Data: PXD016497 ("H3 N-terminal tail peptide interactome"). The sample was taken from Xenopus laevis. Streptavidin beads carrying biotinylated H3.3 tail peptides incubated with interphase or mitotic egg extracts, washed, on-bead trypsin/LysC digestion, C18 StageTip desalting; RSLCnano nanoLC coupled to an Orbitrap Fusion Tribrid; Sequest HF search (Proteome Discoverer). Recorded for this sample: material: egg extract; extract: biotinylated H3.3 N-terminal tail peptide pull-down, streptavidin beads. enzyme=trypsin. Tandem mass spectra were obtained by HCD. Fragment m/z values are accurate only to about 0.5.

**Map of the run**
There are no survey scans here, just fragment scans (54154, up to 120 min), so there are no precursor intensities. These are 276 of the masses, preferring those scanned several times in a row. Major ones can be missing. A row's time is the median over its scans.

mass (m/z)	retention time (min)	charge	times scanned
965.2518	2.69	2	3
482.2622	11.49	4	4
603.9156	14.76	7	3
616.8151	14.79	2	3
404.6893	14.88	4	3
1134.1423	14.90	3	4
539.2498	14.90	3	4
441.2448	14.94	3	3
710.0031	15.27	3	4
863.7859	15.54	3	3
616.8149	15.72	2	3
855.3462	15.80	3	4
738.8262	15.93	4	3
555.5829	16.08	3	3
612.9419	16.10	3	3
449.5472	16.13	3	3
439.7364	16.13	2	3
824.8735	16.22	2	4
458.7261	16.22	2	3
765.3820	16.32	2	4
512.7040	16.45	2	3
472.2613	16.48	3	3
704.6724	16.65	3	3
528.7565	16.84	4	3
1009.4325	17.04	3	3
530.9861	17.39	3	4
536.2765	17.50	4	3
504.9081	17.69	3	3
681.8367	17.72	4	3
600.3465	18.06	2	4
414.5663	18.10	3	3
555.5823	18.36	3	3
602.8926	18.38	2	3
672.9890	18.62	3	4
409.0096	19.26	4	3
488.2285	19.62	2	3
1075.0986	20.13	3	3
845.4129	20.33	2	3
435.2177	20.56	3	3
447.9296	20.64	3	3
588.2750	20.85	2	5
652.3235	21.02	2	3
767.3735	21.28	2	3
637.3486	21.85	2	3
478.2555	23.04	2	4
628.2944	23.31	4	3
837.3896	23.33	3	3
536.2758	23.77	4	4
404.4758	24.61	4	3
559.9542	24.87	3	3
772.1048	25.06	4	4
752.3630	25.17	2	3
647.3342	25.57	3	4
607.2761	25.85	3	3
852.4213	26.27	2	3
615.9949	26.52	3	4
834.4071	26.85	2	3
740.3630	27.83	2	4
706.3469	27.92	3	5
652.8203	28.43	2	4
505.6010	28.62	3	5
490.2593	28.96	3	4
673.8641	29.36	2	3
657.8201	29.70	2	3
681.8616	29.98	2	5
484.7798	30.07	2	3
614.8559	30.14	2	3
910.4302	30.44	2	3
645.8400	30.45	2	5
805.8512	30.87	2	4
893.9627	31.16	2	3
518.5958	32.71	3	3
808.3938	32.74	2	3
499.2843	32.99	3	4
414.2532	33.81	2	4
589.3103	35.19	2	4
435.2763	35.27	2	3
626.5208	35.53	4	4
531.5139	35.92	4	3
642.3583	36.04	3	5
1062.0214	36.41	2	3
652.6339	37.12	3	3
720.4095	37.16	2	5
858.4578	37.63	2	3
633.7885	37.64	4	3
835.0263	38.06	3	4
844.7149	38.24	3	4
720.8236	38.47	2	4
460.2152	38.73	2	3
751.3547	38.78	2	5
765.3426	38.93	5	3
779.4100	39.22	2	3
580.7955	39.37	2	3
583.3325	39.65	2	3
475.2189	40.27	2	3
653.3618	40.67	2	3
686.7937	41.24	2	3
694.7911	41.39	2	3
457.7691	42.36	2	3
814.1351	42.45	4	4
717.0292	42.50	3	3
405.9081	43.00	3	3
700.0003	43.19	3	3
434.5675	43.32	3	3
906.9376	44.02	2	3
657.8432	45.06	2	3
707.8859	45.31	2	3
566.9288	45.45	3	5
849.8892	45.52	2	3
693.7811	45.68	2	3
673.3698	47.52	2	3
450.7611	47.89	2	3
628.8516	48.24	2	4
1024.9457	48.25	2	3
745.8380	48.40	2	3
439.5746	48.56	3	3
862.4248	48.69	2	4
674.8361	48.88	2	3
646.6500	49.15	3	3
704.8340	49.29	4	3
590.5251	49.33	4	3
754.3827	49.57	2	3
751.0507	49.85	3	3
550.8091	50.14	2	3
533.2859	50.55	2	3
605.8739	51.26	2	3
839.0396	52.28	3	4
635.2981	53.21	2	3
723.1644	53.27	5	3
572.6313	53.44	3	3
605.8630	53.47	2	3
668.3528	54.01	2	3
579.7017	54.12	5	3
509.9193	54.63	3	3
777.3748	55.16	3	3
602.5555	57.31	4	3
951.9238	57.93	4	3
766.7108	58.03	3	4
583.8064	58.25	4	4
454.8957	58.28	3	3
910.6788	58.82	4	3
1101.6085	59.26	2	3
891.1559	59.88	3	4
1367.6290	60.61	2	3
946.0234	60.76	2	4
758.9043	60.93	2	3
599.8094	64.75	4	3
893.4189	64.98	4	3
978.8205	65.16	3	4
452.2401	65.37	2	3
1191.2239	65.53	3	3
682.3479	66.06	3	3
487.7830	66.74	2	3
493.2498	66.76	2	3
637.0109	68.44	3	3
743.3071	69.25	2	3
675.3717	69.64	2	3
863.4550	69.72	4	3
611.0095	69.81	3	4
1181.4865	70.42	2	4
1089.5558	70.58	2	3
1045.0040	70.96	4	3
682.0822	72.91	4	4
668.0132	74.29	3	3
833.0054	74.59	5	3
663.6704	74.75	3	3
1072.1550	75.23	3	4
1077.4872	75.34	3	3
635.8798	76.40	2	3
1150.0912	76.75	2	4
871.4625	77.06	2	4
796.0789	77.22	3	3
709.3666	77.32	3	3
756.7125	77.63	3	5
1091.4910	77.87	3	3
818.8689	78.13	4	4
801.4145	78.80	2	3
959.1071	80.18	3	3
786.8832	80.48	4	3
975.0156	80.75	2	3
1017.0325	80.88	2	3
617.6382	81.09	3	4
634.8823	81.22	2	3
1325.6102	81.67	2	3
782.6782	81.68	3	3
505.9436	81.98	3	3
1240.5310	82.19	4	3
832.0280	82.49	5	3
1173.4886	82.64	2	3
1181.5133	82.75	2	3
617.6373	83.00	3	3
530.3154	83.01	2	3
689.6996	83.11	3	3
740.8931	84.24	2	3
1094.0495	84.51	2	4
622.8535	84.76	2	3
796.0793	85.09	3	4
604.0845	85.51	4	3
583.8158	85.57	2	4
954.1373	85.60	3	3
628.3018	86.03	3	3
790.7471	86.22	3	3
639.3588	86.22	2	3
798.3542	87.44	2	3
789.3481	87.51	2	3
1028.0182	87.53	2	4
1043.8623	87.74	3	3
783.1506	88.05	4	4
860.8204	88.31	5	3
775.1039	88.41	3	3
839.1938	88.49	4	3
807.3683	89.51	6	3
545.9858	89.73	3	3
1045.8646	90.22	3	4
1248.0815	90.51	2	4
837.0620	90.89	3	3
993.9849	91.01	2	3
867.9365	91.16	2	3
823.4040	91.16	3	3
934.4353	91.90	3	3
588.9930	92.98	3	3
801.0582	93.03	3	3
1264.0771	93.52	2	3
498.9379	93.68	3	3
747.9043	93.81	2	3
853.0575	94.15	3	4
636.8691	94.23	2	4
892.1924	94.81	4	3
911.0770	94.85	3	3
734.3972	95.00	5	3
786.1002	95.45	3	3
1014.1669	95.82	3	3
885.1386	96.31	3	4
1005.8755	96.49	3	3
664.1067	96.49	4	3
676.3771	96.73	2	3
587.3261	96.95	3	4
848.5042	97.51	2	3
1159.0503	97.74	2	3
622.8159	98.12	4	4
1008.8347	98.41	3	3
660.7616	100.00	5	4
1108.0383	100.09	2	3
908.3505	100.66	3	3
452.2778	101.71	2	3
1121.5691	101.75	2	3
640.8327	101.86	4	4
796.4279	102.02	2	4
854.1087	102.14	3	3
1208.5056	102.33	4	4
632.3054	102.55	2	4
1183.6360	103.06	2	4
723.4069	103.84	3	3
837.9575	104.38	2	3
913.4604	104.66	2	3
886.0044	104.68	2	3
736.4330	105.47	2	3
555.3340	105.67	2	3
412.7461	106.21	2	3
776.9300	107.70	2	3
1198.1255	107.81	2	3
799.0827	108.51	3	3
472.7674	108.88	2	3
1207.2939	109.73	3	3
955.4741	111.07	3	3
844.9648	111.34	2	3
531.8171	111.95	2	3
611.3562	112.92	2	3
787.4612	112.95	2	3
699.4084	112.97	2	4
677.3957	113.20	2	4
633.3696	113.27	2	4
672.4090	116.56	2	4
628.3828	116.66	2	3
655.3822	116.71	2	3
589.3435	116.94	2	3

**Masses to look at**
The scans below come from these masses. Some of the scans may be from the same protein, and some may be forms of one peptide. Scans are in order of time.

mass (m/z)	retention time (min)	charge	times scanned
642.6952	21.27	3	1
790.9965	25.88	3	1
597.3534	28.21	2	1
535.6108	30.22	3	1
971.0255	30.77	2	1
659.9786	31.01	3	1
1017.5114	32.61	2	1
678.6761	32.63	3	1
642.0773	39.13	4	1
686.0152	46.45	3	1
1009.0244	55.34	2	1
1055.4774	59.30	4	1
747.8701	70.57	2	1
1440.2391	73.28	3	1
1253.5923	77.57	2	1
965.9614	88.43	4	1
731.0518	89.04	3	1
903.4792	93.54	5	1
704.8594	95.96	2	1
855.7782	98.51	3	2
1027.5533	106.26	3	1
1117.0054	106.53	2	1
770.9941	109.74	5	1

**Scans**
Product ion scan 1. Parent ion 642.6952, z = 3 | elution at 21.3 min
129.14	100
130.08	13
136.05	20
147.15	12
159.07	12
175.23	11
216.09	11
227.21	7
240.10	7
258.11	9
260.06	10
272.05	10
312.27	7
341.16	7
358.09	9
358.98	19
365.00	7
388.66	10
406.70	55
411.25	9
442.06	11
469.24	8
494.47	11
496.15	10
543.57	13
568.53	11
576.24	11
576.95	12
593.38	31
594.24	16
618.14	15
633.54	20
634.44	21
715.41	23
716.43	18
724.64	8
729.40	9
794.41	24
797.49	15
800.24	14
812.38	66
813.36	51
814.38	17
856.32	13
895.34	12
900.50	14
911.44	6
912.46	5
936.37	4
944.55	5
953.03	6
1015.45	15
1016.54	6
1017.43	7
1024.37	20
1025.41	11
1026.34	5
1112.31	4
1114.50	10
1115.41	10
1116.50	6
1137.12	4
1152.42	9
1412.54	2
Potential peptides:
1) SKPKPGVYSAVPPPTSVSK 90%
Protein: Srp40 C-terminal domain-containing protein (XELAEV_18034881mg, A0A974CEV0)
Peaks accounted for: [(129.14, "y1-H2O"), (812.38, "y8"), (406.70, "y8²⁺"), (794.41, "y8-H2O"), (715.41, "y7"), (136.05, "imm Y"), (1015.45, "b10"), (618.14, "y6"), (797.49, "b16²⁺"), (856.32, "y17²⁺"), (147.15, "y1"), (216.09, "b2"), (1114.50, "b11"), (358.09, "y7²⁺"), (1016.54, "b10 isotope"), (911.44, "y9"), (944.55, "b9")]

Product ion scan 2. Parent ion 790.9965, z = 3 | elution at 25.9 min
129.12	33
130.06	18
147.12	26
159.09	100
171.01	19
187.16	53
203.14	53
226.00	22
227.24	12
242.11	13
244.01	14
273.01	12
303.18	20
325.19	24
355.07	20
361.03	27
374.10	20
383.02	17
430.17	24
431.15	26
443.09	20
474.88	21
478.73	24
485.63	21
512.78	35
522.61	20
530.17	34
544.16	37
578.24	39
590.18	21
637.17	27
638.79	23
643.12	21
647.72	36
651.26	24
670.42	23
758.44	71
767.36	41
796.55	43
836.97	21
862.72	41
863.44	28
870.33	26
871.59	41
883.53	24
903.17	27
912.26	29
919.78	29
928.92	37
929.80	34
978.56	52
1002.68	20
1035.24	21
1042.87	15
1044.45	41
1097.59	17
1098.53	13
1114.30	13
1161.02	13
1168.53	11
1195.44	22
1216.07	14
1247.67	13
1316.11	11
Potential peptides: none found

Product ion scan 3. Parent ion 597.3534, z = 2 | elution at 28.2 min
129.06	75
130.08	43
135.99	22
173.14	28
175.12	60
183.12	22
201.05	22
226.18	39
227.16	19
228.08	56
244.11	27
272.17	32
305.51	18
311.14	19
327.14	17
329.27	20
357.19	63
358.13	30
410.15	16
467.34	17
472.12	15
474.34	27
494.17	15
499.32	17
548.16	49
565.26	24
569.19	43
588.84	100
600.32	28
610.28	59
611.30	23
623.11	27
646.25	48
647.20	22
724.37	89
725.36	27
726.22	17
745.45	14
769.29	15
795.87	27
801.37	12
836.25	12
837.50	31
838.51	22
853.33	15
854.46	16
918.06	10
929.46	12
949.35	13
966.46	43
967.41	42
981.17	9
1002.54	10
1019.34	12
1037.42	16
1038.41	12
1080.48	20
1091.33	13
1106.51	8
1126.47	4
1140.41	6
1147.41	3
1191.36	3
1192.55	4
Potential peptides:
1) INEINPLKPR 99%
Protein: Neutral alpha-glucosidase AB (XELAEV_18022257mg, A0A974D4G3)
Peaks accounted for: [(724.37, "y6"), (357.19, "b3"), (175.12, "y1"), (610.28, "y5"), (228.08, "b2"), (966.46, "y8"), (272.17, "y2"), (837.50, "y7"), (725.36, "y6 isotope"), (611.30, "y5 isotope"), (1080.48, "y9"), (329.27, "a3"), (1002.54, "b9-NH3")]

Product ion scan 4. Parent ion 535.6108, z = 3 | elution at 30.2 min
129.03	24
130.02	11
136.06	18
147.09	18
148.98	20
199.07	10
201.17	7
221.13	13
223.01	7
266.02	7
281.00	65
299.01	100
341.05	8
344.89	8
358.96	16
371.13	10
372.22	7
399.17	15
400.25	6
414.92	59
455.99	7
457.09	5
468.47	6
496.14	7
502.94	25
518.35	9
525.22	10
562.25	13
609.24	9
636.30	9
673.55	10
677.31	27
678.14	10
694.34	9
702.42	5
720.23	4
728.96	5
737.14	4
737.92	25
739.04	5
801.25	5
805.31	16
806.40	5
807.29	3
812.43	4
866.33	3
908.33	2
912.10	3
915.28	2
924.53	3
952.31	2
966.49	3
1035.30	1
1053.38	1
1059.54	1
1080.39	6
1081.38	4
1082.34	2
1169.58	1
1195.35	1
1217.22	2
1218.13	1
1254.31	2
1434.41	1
Potential peptides:
1) RELYDQFQHQLK 99%
Protein: Vacuolar protein sorting-associated protein 11 homolog (vps11.S, A0AA97PZ95)
Peaks accounted for: [(677.31, "b5"), (129.03, "a1 or y1-H2O"), (136.06, "imm Y"), (147.09, "y1"), (805.31, "b6"), (399.17, "b3"), (562.25, "b4"), (678.14, "b5 isotope"), (673.55, "b10²⁺"), (525.22, "y4"), (371.13, "a3 or y3-NH3"), (609.24, "b9²⁺"), (636.30, "y5-NH3"), (1080.39, "b8"), (806.40, "b6 isotope"), (1081.38, "b8 isotope"), (952.31, "b7")]

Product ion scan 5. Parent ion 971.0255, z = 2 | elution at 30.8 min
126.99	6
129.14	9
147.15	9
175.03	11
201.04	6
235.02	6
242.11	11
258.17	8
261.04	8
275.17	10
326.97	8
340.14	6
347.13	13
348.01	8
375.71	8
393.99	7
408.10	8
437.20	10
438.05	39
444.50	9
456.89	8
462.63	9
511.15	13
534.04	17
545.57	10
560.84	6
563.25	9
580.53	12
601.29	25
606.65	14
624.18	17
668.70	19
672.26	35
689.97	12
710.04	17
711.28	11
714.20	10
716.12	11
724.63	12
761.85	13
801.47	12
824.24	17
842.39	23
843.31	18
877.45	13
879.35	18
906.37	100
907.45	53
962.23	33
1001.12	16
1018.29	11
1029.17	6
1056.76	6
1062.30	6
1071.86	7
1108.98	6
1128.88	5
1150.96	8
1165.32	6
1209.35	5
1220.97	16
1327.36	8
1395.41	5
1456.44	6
Potential peptides: not identified

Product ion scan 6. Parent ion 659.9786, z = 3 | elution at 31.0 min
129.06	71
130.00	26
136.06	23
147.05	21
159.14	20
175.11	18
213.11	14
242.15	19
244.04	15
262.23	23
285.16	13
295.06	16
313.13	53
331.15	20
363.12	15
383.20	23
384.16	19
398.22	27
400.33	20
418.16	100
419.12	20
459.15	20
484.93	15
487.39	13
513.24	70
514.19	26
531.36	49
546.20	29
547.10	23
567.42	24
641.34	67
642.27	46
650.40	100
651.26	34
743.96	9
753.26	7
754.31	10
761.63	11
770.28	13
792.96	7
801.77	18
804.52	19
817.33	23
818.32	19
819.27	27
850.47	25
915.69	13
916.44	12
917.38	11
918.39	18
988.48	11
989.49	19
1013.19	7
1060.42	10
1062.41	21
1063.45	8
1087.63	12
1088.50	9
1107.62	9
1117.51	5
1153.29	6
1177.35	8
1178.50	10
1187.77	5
Potential peptides:
1) GTSDNNVIN[Deamidated]GSGWSEKPSK 85%
Protein: Protein LYRIC isoform X1 (mtdh.L, A0A1L8FZL5)
Peaks accounted for: [(129.06, "y1-H2O"), (641.34, "y18³⁺"), (313.13, "y3-H2O"), (147.05, "y1"), (1062.41, "y10"), (459.15, "y4"), (331.15, "y3"), (918.39, "y8"), (487.39, "b10²⁺"), (916.44, "b18²⁺ or b9"), (1060.42, "b11"), (1063.45, "y10 isotope"), (1177.35, "y11"), (1117.51, "b12")]

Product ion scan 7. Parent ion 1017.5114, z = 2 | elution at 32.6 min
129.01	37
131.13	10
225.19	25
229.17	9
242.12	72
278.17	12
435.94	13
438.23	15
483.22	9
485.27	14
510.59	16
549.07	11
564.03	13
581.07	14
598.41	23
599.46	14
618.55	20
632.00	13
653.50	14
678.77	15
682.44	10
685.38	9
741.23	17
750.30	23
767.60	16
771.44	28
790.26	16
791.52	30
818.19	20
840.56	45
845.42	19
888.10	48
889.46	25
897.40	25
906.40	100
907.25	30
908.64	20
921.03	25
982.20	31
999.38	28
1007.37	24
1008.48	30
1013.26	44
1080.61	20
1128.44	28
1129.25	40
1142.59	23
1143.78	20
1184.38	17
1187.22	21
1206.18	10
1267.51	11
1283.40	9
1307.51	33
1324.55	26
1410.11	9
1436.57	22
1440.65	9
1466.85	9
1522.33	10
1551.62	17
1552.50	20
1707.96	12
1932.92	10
Potential peptides:
1) LQLKDEGQTDPVGTNYQK 99%
Protein: Drebrin (dbn1.L, A0A974DAZ4)
Peaks accounted for: [(906.40, "y8"), (242.12, "b2"), (888.10, "y16-H2O²⁺"), (840.56, "y15²⁺"), (1013.26, "b9"), (129.01, "y1-H2O"), (1307.51, "y12"), (1008.48, "p-H2O²⁺"), (907.25, "y8 isotope"), (1128.44, "b10"), (1324.55, "b12"), (598.41, "b5"), (1436.57, "y13"), (1552.50, "y14 isotope"), (1551.62, "y14"), (438.23, "y3"), (483.22, "b4")]

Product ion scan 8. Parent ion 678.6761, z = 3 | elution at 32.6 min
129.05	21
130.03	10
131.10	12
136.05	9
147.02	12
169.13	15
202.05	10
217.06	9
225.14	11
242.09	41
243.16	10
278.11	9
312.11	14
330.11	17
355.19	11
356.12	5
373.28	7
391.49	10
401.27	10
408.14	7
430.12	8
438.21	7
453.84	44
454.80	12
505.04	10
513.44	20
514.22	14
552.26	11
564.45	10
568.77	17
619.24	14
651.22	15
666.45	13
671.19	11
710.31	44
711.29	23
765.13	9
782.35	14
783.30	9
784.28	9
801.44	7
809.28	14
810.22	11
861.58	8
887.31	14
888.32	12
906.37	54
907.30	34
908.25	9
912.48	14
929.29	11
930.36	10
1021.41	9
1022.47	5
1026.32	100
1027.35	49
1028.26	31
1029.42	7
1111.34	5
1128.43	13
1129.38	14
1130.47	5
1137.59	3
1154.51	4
The same neutral mass as scan 7, at another charge and at about the same time. The peaks in common include that scan's b2, b10, y3 and y8.
Potential peptides:
1) LQLKDEGQTDPVGTNYQK 99%
Protein: Drebrin (dbn1.L, A0A974DAZ4)
Peaks accounted for: [(906.37, "y8"), (453.84, "y8²⁺"), (710.31, "y6"), (242.09, "b2"), (907.30, "y8 isotope"), (711.29, "y6 isotope"), (129.05, "y1-H2O"), (912.48, "b8"), (809.28, "y7"), (1128.43, "b10"), (147.02, "y1"), (225.14, "b2-NH3"), (355.19, "b3"), (552.26, "y4"), (136.05, "imm Y"), (1021.41, "y9"), (784.28, "b7"), (438.21, "y3"), (1022.47, "y9 isotope")]

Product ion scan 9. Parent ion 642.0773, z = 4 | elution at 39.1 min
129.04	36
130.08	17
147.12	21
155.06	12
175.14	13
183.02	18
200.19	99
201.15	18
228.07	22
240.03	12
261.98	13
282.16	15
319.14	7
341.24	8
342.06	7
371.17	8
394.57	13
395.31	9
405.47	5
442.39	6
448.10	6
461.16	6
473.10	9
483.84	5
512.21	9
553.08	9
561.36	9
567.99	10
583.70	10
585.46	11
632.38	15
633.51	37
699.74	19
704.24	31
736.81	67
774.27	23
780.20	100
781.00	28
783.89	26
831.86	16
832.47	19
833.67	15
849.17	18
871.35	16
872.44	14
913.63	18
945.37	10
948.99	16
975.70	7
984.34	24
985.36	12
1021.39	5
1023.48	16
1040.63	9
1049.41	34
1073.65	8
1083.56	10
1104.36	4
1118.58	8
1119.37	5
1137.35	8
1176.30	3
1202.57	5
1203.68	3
Potential peptides:
1) NILQEAAKQDDHEQLKGELTER 99%
Protein: Kinetochore protein Spc25 (spc25, Q6SKR5)
Peaks accounted for: [(780.20, "y20³⁺"), (200.19, "a2"), (1049.41, "y18²⁺"), (704.24, "y6"), (984.34, "y17²⁺"), (228.07, "b2"), (699.74, "y18³⁺"), (832.47, "y7"), (913.63, "y15²⁺"), (849.17, "y14²⁺"), (948.99, "y16²⁺"), (175.14, "y1"), (945.37, "y8"), (1083.56, "a10"), (341.24, "b3"), (1073.65, "y9"), (1202.57, "y10"), (1203.68, "y10 isotope")]

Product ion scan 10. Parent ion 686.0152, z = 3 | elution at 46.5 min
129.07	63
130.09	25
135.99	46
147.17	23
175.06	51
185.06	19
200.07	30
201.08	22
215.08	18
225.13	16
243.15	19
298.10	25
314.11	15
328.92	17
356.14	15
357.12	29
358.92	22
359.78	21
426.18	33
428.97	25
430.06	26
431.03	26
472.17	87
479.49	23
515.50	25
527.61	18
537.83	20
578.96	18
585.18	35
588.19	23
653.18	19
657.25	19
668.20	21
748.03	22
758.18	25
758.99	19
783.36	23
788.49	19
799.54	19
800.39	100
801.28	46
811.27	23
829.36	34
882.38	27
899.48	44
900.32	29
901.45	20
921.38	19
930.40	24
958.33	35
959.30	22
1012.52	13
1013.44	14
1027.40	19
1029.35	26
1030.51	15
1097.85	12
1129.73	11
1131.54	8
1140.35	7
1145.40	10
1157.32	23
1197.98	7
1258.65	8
Potential peptides:
1) SGGDKLEAAEAQVNTLPAER 90%
Protein: Glycylpeptide N-tetradecanoyltransferase (LOC108702554, A0A8J1LZC4)
Peaks accounted for: [(800.39, "y7"), (472.17, "y4"), (175.06, "y1"), (801.28, "y7 isotope"), (899.48, "y8"), (958.33, "b10"), (585.18, "y5"), (829.36, "b9"), (900.32, "y8 isotope"), (357.12, "y3-H2O"), (882.38, "y8-NH3"), (1029.35, "b11"), (515.50, "b11²⁺"), (758.18, "b8"), (783.36, "y7-NH3"), (811.27, "b9-H2O"), (959.30, "b10 isotope"), (657.25, "y19³⁺"), (1027.40, "y9"), (1030.51, "b11 isotope"), (1140.35, "b12-NH3")]

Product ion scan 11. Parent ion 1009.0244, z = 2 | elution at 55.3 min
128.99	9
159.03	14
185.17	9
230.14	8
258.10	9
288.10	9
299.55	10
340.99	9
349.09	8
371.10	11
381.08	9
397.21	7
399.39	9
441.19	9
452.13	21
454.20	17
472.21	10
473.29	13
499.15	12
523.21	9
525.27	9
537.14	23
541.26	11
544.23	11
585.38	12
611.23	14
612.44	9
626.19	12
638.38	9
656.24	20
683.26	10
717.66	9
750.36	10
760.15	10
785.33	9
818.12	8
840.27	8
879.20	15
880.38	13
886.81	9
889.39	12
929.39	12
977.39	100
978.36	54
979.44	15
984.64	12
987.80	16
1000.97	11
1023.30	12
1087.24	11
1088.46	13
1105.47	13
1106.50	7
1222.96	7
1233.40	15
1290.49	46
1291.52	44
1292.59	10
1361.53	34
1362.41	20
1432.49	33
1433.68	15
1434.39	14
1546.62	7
Potential peptides:
1) LAWTLAAGQQPSQQSTTTK 99%
Protein: Gamma-tubulin complex component 3 homolog (tubgcp3, O73787)
Peaks accounted for: [(977.39, "y9"), (978.36, "y9 isotope"), (1290.49, "y12"), (1291.52, "y12 isotope"), (1361.53, "y13"), (1432.49, "y14"), (537.14, "y5"), (1362.41, "y13 isotope"), (656.24, "b6"), (454.20, "b4-H2O"), (1433.68, "y14 isotope"), (1233.40, "y11"), (159.03, "imm W"), (1105.47, "y10"), (371.10, "b3"), (472.21, "b4"), (128.99, "y1-H2O"), (638.38, "b6-H2O"), (349.09, "y3"), (1106.50, "y10 isotope")]

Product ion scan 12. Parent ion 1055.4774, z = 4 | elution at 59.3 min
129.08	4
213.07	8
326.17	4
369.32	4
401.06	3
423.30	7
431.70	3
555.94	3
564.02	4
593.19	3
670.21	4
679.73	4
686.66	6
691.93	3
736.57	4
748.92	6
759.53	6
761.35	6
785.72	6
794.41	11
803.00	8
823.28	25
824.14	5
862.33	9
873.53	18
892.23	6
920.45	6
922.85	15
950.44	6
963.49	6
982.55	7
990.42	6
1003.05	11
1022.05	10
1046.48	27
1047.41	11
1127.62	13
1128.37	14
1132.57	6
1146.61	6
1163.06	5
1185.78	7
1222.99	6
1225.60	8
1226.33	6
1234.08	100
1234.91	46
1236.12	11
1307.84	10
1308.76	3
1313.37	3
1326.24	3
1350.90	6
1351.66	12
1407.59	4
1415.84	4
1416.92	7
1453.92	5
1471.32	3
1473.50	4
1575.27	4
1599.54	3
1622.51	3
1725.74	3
Potential peptides:
1) TFRGGQNTPVESDESFPDYSGSDNSGEPRDQQVLYPSR 90%
Protein: Interleukin-1 receptor-associated kinase 1 isoform X1 (irak1.L, A0A8J0U7L3)
Peaks accounted for: [(1234.08, "y22²⁺"), (1046.48, "y19²⁺"), (823.28, "y22³⁺"), (873.53, "y15²⁺"), (1128.37, "y20²⁺"), (1127.62, "b21-H2O²⁺"), (1003.05, "y18²⁺"), (794.41, "b15-H2O²⁺"), (1307.84, "y23²⁺"), (862.33, "y7 or b8"), (761.35, "b7"), (1350.90, "y24²⁺"), (990.42, "y8"), (679.73, "y11²⁺"), (1415.84, "y25²⁺")]

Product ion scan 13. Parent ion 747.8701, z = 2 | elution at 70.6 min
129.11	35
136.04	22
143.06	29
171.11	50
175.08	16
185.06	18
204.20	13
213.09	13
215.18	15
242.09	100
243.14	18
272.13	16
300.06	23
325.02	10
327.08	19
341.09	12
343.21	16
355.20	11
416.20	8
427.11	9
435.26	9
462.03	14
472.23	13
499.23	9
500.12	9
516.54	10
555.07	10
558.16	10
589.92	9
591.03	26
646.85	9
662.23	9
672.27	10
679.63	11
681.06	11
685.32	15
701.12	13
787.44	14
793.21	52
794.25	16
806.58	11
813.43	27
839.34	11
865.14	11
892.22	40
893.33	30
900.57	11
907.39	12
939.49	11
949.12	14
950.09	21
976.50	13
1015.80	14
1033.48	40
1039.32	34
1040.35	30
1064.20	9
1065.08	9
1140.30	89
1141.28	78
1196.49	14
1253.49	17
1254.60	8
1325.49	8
Potential peptides:
1) GLAITFVSDEEDAK 99%
Protein: RNA helicase (XELAEV_18020100mg, A0A974HQQ0)
Peaks accounted for: [(242.09, "b3"), (1140.30, "y10"), (1141.28, "y10 isotope"), (793.21, "y7"), (171.11, "b2"), (1033.48, "b10"), (892.22, "y8"), (129.11, "y1-H2O"), (1039.32, "y9"), (143.06, "a2"), (591.03, "y5"), (327.08, "a4"), (1253.49, "y11"), (794.25, "y7 isotope"), (462.03, "y4"), (355.20, "b4"), (1254.60, "y11 isotope")]

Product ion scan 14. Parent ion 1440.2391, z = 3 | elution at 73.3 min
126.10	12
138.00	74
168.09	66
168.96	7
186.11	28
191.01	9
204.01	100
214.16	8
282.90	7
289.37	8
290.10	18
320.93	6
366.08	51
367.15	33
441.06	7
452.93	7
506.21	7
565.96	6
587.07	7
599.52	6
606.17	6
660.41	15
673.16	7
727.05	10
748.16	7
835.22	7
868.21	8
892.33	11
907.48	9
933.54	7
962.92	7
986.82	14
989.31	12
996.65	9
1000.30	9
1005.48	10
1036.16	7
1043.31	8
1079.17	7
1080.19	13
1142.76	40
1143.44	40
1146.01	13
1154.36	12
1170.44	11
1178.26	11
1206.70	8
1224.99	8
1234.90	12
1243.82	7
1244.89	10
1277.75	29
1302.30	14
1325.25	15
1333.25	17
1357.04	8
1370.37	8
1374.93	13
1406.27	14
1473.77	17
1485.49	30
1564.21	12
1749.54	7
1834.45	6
Potential peptides: none found

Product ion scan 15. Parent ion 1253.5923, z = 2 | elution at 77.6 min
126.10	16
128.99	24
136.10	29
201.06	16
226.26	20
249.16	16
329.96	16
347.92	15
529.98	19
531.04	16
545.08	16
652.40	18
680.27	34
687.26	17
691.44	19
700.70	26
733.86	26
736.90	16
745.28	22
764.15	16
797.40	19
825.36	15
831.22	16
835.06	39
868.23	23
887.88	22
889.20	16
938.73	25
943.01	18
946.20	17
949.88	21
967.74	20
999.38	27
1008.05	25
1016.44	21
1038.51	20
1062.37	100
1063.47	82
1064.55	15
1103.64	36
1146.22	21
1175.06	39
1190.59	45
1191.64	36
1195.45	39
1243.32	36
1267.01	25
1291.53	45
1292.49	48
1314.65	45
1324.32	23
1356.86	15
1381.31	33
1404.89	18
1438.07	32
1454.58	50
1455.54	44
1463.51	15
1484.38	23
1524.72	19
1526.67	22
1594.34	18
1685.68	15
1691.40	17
Potential peptides:
1) MSEVTTSSSAAYTQPLSSNEIFR 60%
Protein: DNA-directed RNA polymerase III subunit RPC3 (polr3c.S, Q6DJJ8), if the peptide is right
Peaks accounted for: [(1062.37, "y9"), (1063.47, "y9 isotope"), (1454.58, "y12"), (1291.53, "y11"), (1190.59, "y10"), (1455.54, "y12 isotope"), (1191.64, "y10 isotope"), (136.10, "imm Y"), (529.98, "b5-H2O"), (329.96, "b3-H2O"), (201.06, "b2-H2O"), (347.92, "b3")]

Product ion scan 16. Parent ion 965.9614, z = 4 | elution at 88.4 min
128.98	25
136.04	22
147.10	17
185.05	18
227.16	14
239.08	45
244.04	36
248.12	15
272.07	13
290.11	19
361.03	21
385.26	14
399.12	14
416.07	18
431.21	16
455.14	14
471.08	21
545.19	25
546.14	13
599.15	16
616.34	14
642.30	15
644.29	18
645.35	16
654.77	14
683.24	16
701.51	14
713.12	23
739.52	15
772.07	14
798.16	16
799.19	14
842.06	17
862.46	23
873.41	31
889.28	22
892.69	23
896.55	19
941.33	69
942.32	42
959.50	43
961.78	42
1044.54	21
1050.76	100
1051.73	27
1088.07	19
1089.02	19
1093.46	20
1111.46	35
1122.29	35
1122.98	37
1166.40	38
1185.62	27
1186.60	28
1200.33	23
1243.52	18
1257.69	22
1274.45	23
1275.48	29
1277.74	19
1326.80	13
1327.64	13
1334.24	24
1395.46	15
Potential peptides:
1) THTDSKPNGPSSVGLDFSLPGFENVYGIPEHADNMK at M+3 85%
Protein: Neutral alpha-glucosidase AB (XELAEV_18022257mg, A0A974D4G3)
Peaks accounted for: [(941.33, "y8"), (239.08, "b2"), (959.50, "y17²⁺"), (942.32, "y8 isotope"), (1122.29, "b11"), (1111.46, "y10"), (1275.48, "y23²⁺"), (128.98, "y1-H2O"), (1274.45, "y11"), (136.04, "imm Y"), (1093.46, "y10-H2O"), (1243.52, "b24²⁺"), (147.10, "y1"), (683.24, "b14²⁺"), (654.77, "b13²⁺"), (455.14, "b4")]

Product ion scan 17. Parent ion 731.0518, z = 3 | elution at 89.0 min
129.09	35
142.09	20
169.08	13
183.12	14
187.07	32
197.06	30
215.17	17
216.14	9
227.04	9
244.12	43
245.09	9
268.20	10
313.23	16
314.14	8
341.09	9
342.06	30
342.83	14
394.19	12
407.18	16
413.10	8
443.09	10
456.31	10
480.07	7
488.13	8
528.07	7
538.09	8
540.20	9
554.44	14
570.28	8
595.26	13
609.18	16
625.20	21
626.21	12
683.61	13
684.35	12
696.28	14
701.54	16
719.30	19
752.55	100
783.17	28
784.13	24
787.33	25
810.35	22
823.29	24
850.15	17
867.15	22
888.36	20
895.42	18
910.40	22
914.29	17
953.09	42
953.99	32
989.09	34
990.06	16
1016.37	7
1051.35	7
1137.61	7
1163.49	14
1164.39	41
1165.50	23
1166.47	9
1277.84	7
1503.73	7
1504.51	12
Potential peptides:
1) LTASSLDPSGVFKTPSWIER 90%
Protein: Neutral alpha-glucosidase AB (XELAEV_18022257mg, A0A974D4G3)
Peaks accounted for: [(752.55, "y13²⁺"), (953.09, "y17²⁺"), (989.09, "y18²⁺"), (187.07, "a2"), (197.06, "b2-H2O"), (787.33, "y6"), (810.35, "y14²⁺"), (910.40, "y16²⁺"), (888.36, "y7 or b17²⁺"), (215.17, "b2"), (1163.49, "y9"), (394.19, "y6²⁺"), (268.20, "b3-H2O"), (456.31, "b10-H2O²⁺"), (1016.37, "y8"), (1503.73, "y13")]

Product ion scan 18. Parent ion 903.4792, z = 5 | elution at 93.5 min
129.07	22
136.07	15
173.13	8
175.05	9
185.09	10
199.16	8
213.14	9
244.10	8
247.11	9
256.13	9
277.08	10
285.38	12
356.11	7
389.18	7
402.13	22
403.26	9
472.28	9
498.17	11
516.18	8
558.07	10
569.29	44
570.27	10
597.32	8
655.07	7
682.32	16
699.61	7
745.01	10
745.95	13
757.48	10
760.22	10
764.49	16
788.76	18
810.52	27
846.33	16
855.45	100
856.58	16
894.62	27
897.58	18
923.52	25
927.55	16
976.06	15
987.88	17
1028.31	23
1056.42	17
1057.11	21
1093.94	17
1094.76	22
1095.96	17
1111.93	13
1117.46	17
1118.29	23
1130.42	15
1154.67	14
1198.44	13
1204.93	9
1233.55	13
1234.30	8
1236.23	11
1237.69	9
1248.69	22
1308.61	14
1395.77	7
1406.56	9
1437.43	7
Potential peptides:
1) DSVTIMVDAVVFYRVFNPTIAVVKVDNASQATQMLAQTTLR at M+1 50%
Peaks accounted for: [(136.07, "imm Y"), (1130.42, "b11"), (1233.55, "y11"), (498.17, "b5-H2O"), (185.09, "b2-H2O"), (472.28, "y4-H2O"), (175.05, "y1 or a2"), (516.18, "b5"), (1437.43, "y39³⁺"), (389.18, "y3")]

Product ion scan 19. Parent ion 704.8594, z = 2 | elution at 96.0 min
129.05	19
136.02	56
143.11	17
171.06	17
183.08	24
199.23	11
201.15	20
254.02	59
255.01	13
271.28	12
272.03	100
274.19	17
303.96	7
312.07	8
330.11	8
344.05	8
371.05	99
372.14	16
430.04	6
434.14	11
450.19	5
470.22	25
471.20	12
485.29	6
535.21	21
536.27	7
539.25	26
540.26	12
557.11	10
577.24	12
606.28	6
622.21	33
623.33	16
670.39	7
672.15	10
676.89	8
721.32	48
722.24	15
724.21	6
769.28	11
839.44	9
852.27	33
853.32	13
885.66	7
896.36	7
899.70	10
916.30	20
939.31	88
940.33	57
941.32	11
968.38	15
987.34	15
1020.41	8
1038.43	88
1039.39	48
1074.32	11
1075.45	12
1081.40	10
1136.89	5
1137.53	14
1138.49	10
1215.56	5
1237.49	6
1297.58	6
Potential peptides:
1) [Acetyl]-ASAVVSMVSTTASR 99%
Protein: G kinase-anchoring protein 1-B (gkap1-b, Q8AVX1)
Peaks accounted for: [(272.03, "b3"), (371.05, "b4"), (939.31, "y9"), (1038.43, "y10"), (254.02, "b3-H2O"), (940.33, "y9 isotope"), (1039.39, "y10 isotope"), (721.32, "y7"), (852.27, "y8"), (622.21, "y6"), (539.25, "b6-H2O"), (470.22, "b5"), (183.08, "b2-H2O"), (535.21, "y5"), (201.15, "b2"), (623.33, "y6 isotope"), (372.14, "b4 isotope"), (722.24, "y7 isotope"), (1137.53, "y11"), (853.32, "y8 isotope"), (540.26, "b6-H2O isotope"), (769.28, "b8-H2O"), (434.14, "y4"), (1138.49, "y11 isotope"), (557.11, "b6"), (1020.41, "y10-H2O"), (536.27, "y5 isotope"), (670.39, "b7-H2O")]

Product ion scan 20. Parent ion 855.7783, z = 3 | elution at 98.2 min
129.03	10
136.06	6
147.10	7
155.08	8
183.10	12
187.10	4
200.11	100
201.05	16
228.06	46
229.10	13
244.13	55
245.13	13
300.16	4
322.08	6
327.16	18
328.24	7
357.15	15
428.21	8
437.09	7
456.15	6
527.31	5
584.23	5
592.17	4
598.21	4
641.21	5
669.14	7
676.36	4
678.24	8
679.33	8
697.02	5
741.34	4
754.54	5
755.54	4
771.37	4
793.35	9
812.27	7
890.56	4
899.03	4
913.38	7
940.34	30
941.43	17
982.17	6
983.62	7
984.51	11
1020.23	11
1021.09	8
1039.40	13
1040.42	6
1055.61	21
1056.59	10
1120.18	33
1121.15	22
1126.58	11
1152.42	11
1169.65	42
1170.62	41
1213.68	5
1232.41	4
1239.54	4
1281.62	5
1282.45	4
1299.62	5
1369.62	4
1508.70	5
Potential peptides:
1) NIVEAAAVRDISEASVFDSYALPK 99%
Protein: 40S ribosomal protein S26 (rps26.S, A0A8J0UKA4)
Peaks accounted for: [(200.11, "a2"), (244.13, "y2"), (228.06, "b2"), (1169.65, "y22²⁺"), (1120.18, "y21²⁺"), (940.34, "y8"), (1055.61, "y20²⁺"), (327.16, "b3"), (941.43, "y8 isotope"), (357.15, "y3"), (1039.40, "y9 or b10"), (1126.58, "y10"), (984.51, "y18²⁺"), (1152.42, "b11 or b22-H2O²⁺"), (1020.23, "y19²⁺"), (129.03, "y1-H2O"), (793.35, "y7"), (678.24, "y6"), (428.21, "y4"), (147.10, "y1"), (669.14, "b7"), (456.15, "b4"), (136.06, "imm Y"), (527.31, "b5"), (598.21, "b6"), (1239.54, "b12")]

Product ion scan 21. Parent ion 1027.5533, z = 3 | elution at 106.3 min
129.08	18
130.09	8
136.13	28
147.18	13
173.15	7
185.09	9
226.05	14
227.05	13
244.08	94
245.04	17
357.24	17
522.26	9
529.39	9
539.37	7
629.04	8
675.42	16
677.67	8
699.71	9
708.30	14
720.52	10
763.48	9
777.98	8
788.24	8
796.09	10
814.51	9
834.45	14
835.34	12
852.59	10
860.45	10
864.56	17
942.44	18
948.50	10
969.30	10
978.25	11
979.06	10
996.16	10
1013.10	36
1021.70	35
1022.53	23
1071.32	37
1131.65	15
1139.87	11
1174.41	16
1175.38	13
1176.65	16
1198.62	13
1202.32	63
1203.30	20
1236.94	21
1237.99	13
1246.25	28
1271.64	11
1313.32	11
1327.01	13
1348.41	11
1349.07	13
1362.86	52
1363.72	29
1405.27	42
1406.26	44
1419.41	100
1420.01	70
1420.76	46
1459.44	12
Against scan 20, the neutral mass is about 515.32 Da heavier. Recurring here: scan 20's y1, y2 and y3.
Potential peptides:
1) FVIRNIVEAAAVRDISEASVFDSYALPK 99%
Protein: 40S ribosomal protein S26 (rps26.S, A0A8J0UKA4)
Peaks accounted for: [(1419.41, "b26²⁺"), (244.08, "y2"), (1202.32, "b22²⁺"), (1362.86, "b25²⁺"), (1071.32, "b20²⁺"), (136.13, "imm Y"), (129.08, "y1-H2O"), (942.44, "b17²⁺"), (357.24, "y3"), (834.45, "b15²⁺"), (147.18, "y1"), (978.25, "b18²⁺"), (720.52, "b13²⁺"), (814.51, "a7"), (777.98, "b14²⁺"), (629.04, "b17³⁺")]

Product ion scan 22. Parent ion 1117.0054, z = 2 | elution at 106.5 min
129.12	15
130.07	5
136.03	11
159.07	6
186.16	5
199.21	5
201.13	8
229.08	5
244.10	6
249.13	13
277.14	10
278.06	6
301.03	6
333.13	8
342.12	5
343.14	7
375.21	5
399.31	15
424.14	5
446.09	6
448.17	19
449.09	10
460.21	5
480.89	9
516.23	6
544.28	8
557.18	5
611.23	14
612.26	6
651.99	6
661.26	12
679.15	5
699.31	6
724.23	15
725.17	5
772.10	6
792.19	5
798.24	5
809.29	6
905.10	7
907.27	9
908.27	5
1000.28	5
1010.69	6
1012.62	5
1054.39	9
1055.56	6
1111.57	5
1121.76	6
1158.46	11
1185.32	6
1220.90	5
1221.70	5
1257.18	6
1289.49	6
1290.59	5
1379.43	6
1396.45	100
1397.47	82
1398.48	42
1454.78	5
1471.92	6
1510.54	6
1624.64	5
Potential peptides:
1) IYFGQDIPNMFMDSSSAGPR 99%
Protein: Erlin-2-B (erlin2-b, Q6DKC0)
Peaks accounted for: [(1396.45, "y13"), (1397.47, "y13 isotope"), (724.23, "b6"), (249.13, "a2"), (661.26, "y7"), (136.03, "imm Y"), (277.14, "b2"), (1054.39, "y10"), (907.27, "y9"), (1055.56, "y10 isotope"), (809.29, "a7"), (1185.32, "y11"), (1379.43, "y13-NH3"), (1624.64, "y15"), (424.14, "b3"), (725.17, "b6 isotope"), (908.27, "y9 isotope"), (557.18, "y6-NH3")]

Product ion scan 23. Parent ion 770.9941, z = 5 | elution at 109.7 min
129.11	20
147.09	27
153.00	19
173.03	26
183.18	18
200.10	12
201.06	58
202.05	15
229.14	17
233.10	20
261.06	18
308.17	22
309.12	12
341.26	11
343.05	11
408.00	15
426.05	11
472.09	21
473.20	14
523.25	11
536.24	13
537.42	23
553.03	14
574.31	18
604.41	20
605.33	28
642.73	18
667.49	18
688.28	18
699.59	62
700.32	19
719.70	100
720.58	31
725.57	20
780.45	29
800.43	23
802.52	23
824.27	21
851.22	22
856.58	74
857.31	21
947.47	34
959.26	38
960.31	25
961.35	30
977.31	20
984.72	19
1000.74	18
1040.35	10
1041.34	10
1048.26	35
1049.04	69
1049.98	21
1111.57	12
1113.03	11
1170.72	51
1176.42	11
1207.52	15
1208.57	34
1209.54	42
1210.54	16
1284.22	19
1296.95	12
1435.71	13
Potential peptides: unknown

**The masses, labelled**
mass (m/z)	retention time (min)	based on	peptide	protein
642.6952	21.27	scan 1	SKPKPGVYSAVPPPTSVSK	Srp40 C-terminal domain-containing protein (A0A974CEV0)
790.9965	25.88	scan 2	not assigned	-
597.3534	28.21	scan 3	INEINPLKPR	Neutral alpha-glucosidase AB (A0A974D4G3)
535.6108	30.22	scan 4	RELYDQFQHQLK	vps11.S
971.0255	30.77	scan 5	not assigned	-
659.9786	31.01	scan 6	GTSDNNVIN[Deamidated]GSGWSEKPSK	mtdh.L
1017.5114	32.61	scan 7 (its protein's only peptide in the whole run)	LQLKDEGQTDPVGTNYQK	dbn1.L (rests on one peptide)
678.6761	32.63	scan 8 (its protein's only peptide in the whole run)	LQLKDEGQTDPVGTNYQK	dbn1.L (rests on one peptide)
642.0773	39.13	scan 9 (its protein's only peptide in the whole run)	NILQEAAKQDDHEQLKGELTER	spc25 (rests on one peptide)
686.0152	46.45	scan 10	SGGDKLEAAEAQVNTLPAER	Glycylpeptide N-tetradecanoyltransferase (A0A8J1LZC4)
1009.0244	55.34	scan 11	LAWTLAAGQQPSQQSTTTK	tubgcp3
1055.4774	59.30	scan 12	TFRGGQNTPVESDESFPDYSGSDNSGEPRDQQVLYPSR	irak1.L
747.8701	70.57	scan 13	GLAITFVSDEEDAK	RNA helicase (A0A974HQQ0)
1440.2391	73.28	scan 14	not assigned	-
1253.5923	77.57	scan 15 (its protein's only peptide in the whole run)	MSEVTTSSSAAYTQPLSSNEIFR (uncertain)	polr3c.S, if the peptide is right (rests on one peptide)
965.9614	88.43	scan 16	THTDSKPNGPSSVGLDFSLPGFENVYGIPEHADNMK at M+3	Neutral alpha-glucosidase AB (A0A974D4G3)
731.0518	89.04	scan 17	LTASSLDPSGVFKTPSWIER	Neutral alpha-glucosidase AB (A0A974D4G3)
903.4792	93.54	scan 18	DSVTIMVDAVVFYRVFNPTIAVVKVDNASQATQMLAQTTLR at M+1 (uncertain)	-
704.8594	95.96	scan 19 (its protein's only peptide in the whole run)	[Acetyl]-ASAVVSMVSTTASR	gkap1-b (rests on one peptide)
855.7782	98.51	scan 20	NIVEAAAVRDISEASVFDSYALPK	rps26.S
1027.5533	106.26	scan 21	FVIRNIVEAAAVRDISEASVFDSYALPK	rps26.S
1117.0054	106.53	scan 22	IYFGQDIPNMFMDSSSAGPR	erlin2-b
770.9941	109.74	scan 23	not assigned	-

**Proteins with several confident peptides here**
- Scans 3, 16 and 17: 3 peptides of Neutral alpha-glucosidase AB (XELAEV_18022257mg, A0A974D4G3). These scans cover residues 160-169, 288-323 and 927-946 of its 999 residues.
- Scans 20 and 21: 2 peptides of 40S ribosomal protein S26 (rps26.S, A0A8J0UKA4). These scans cover residues 51-78 of its 127 residues.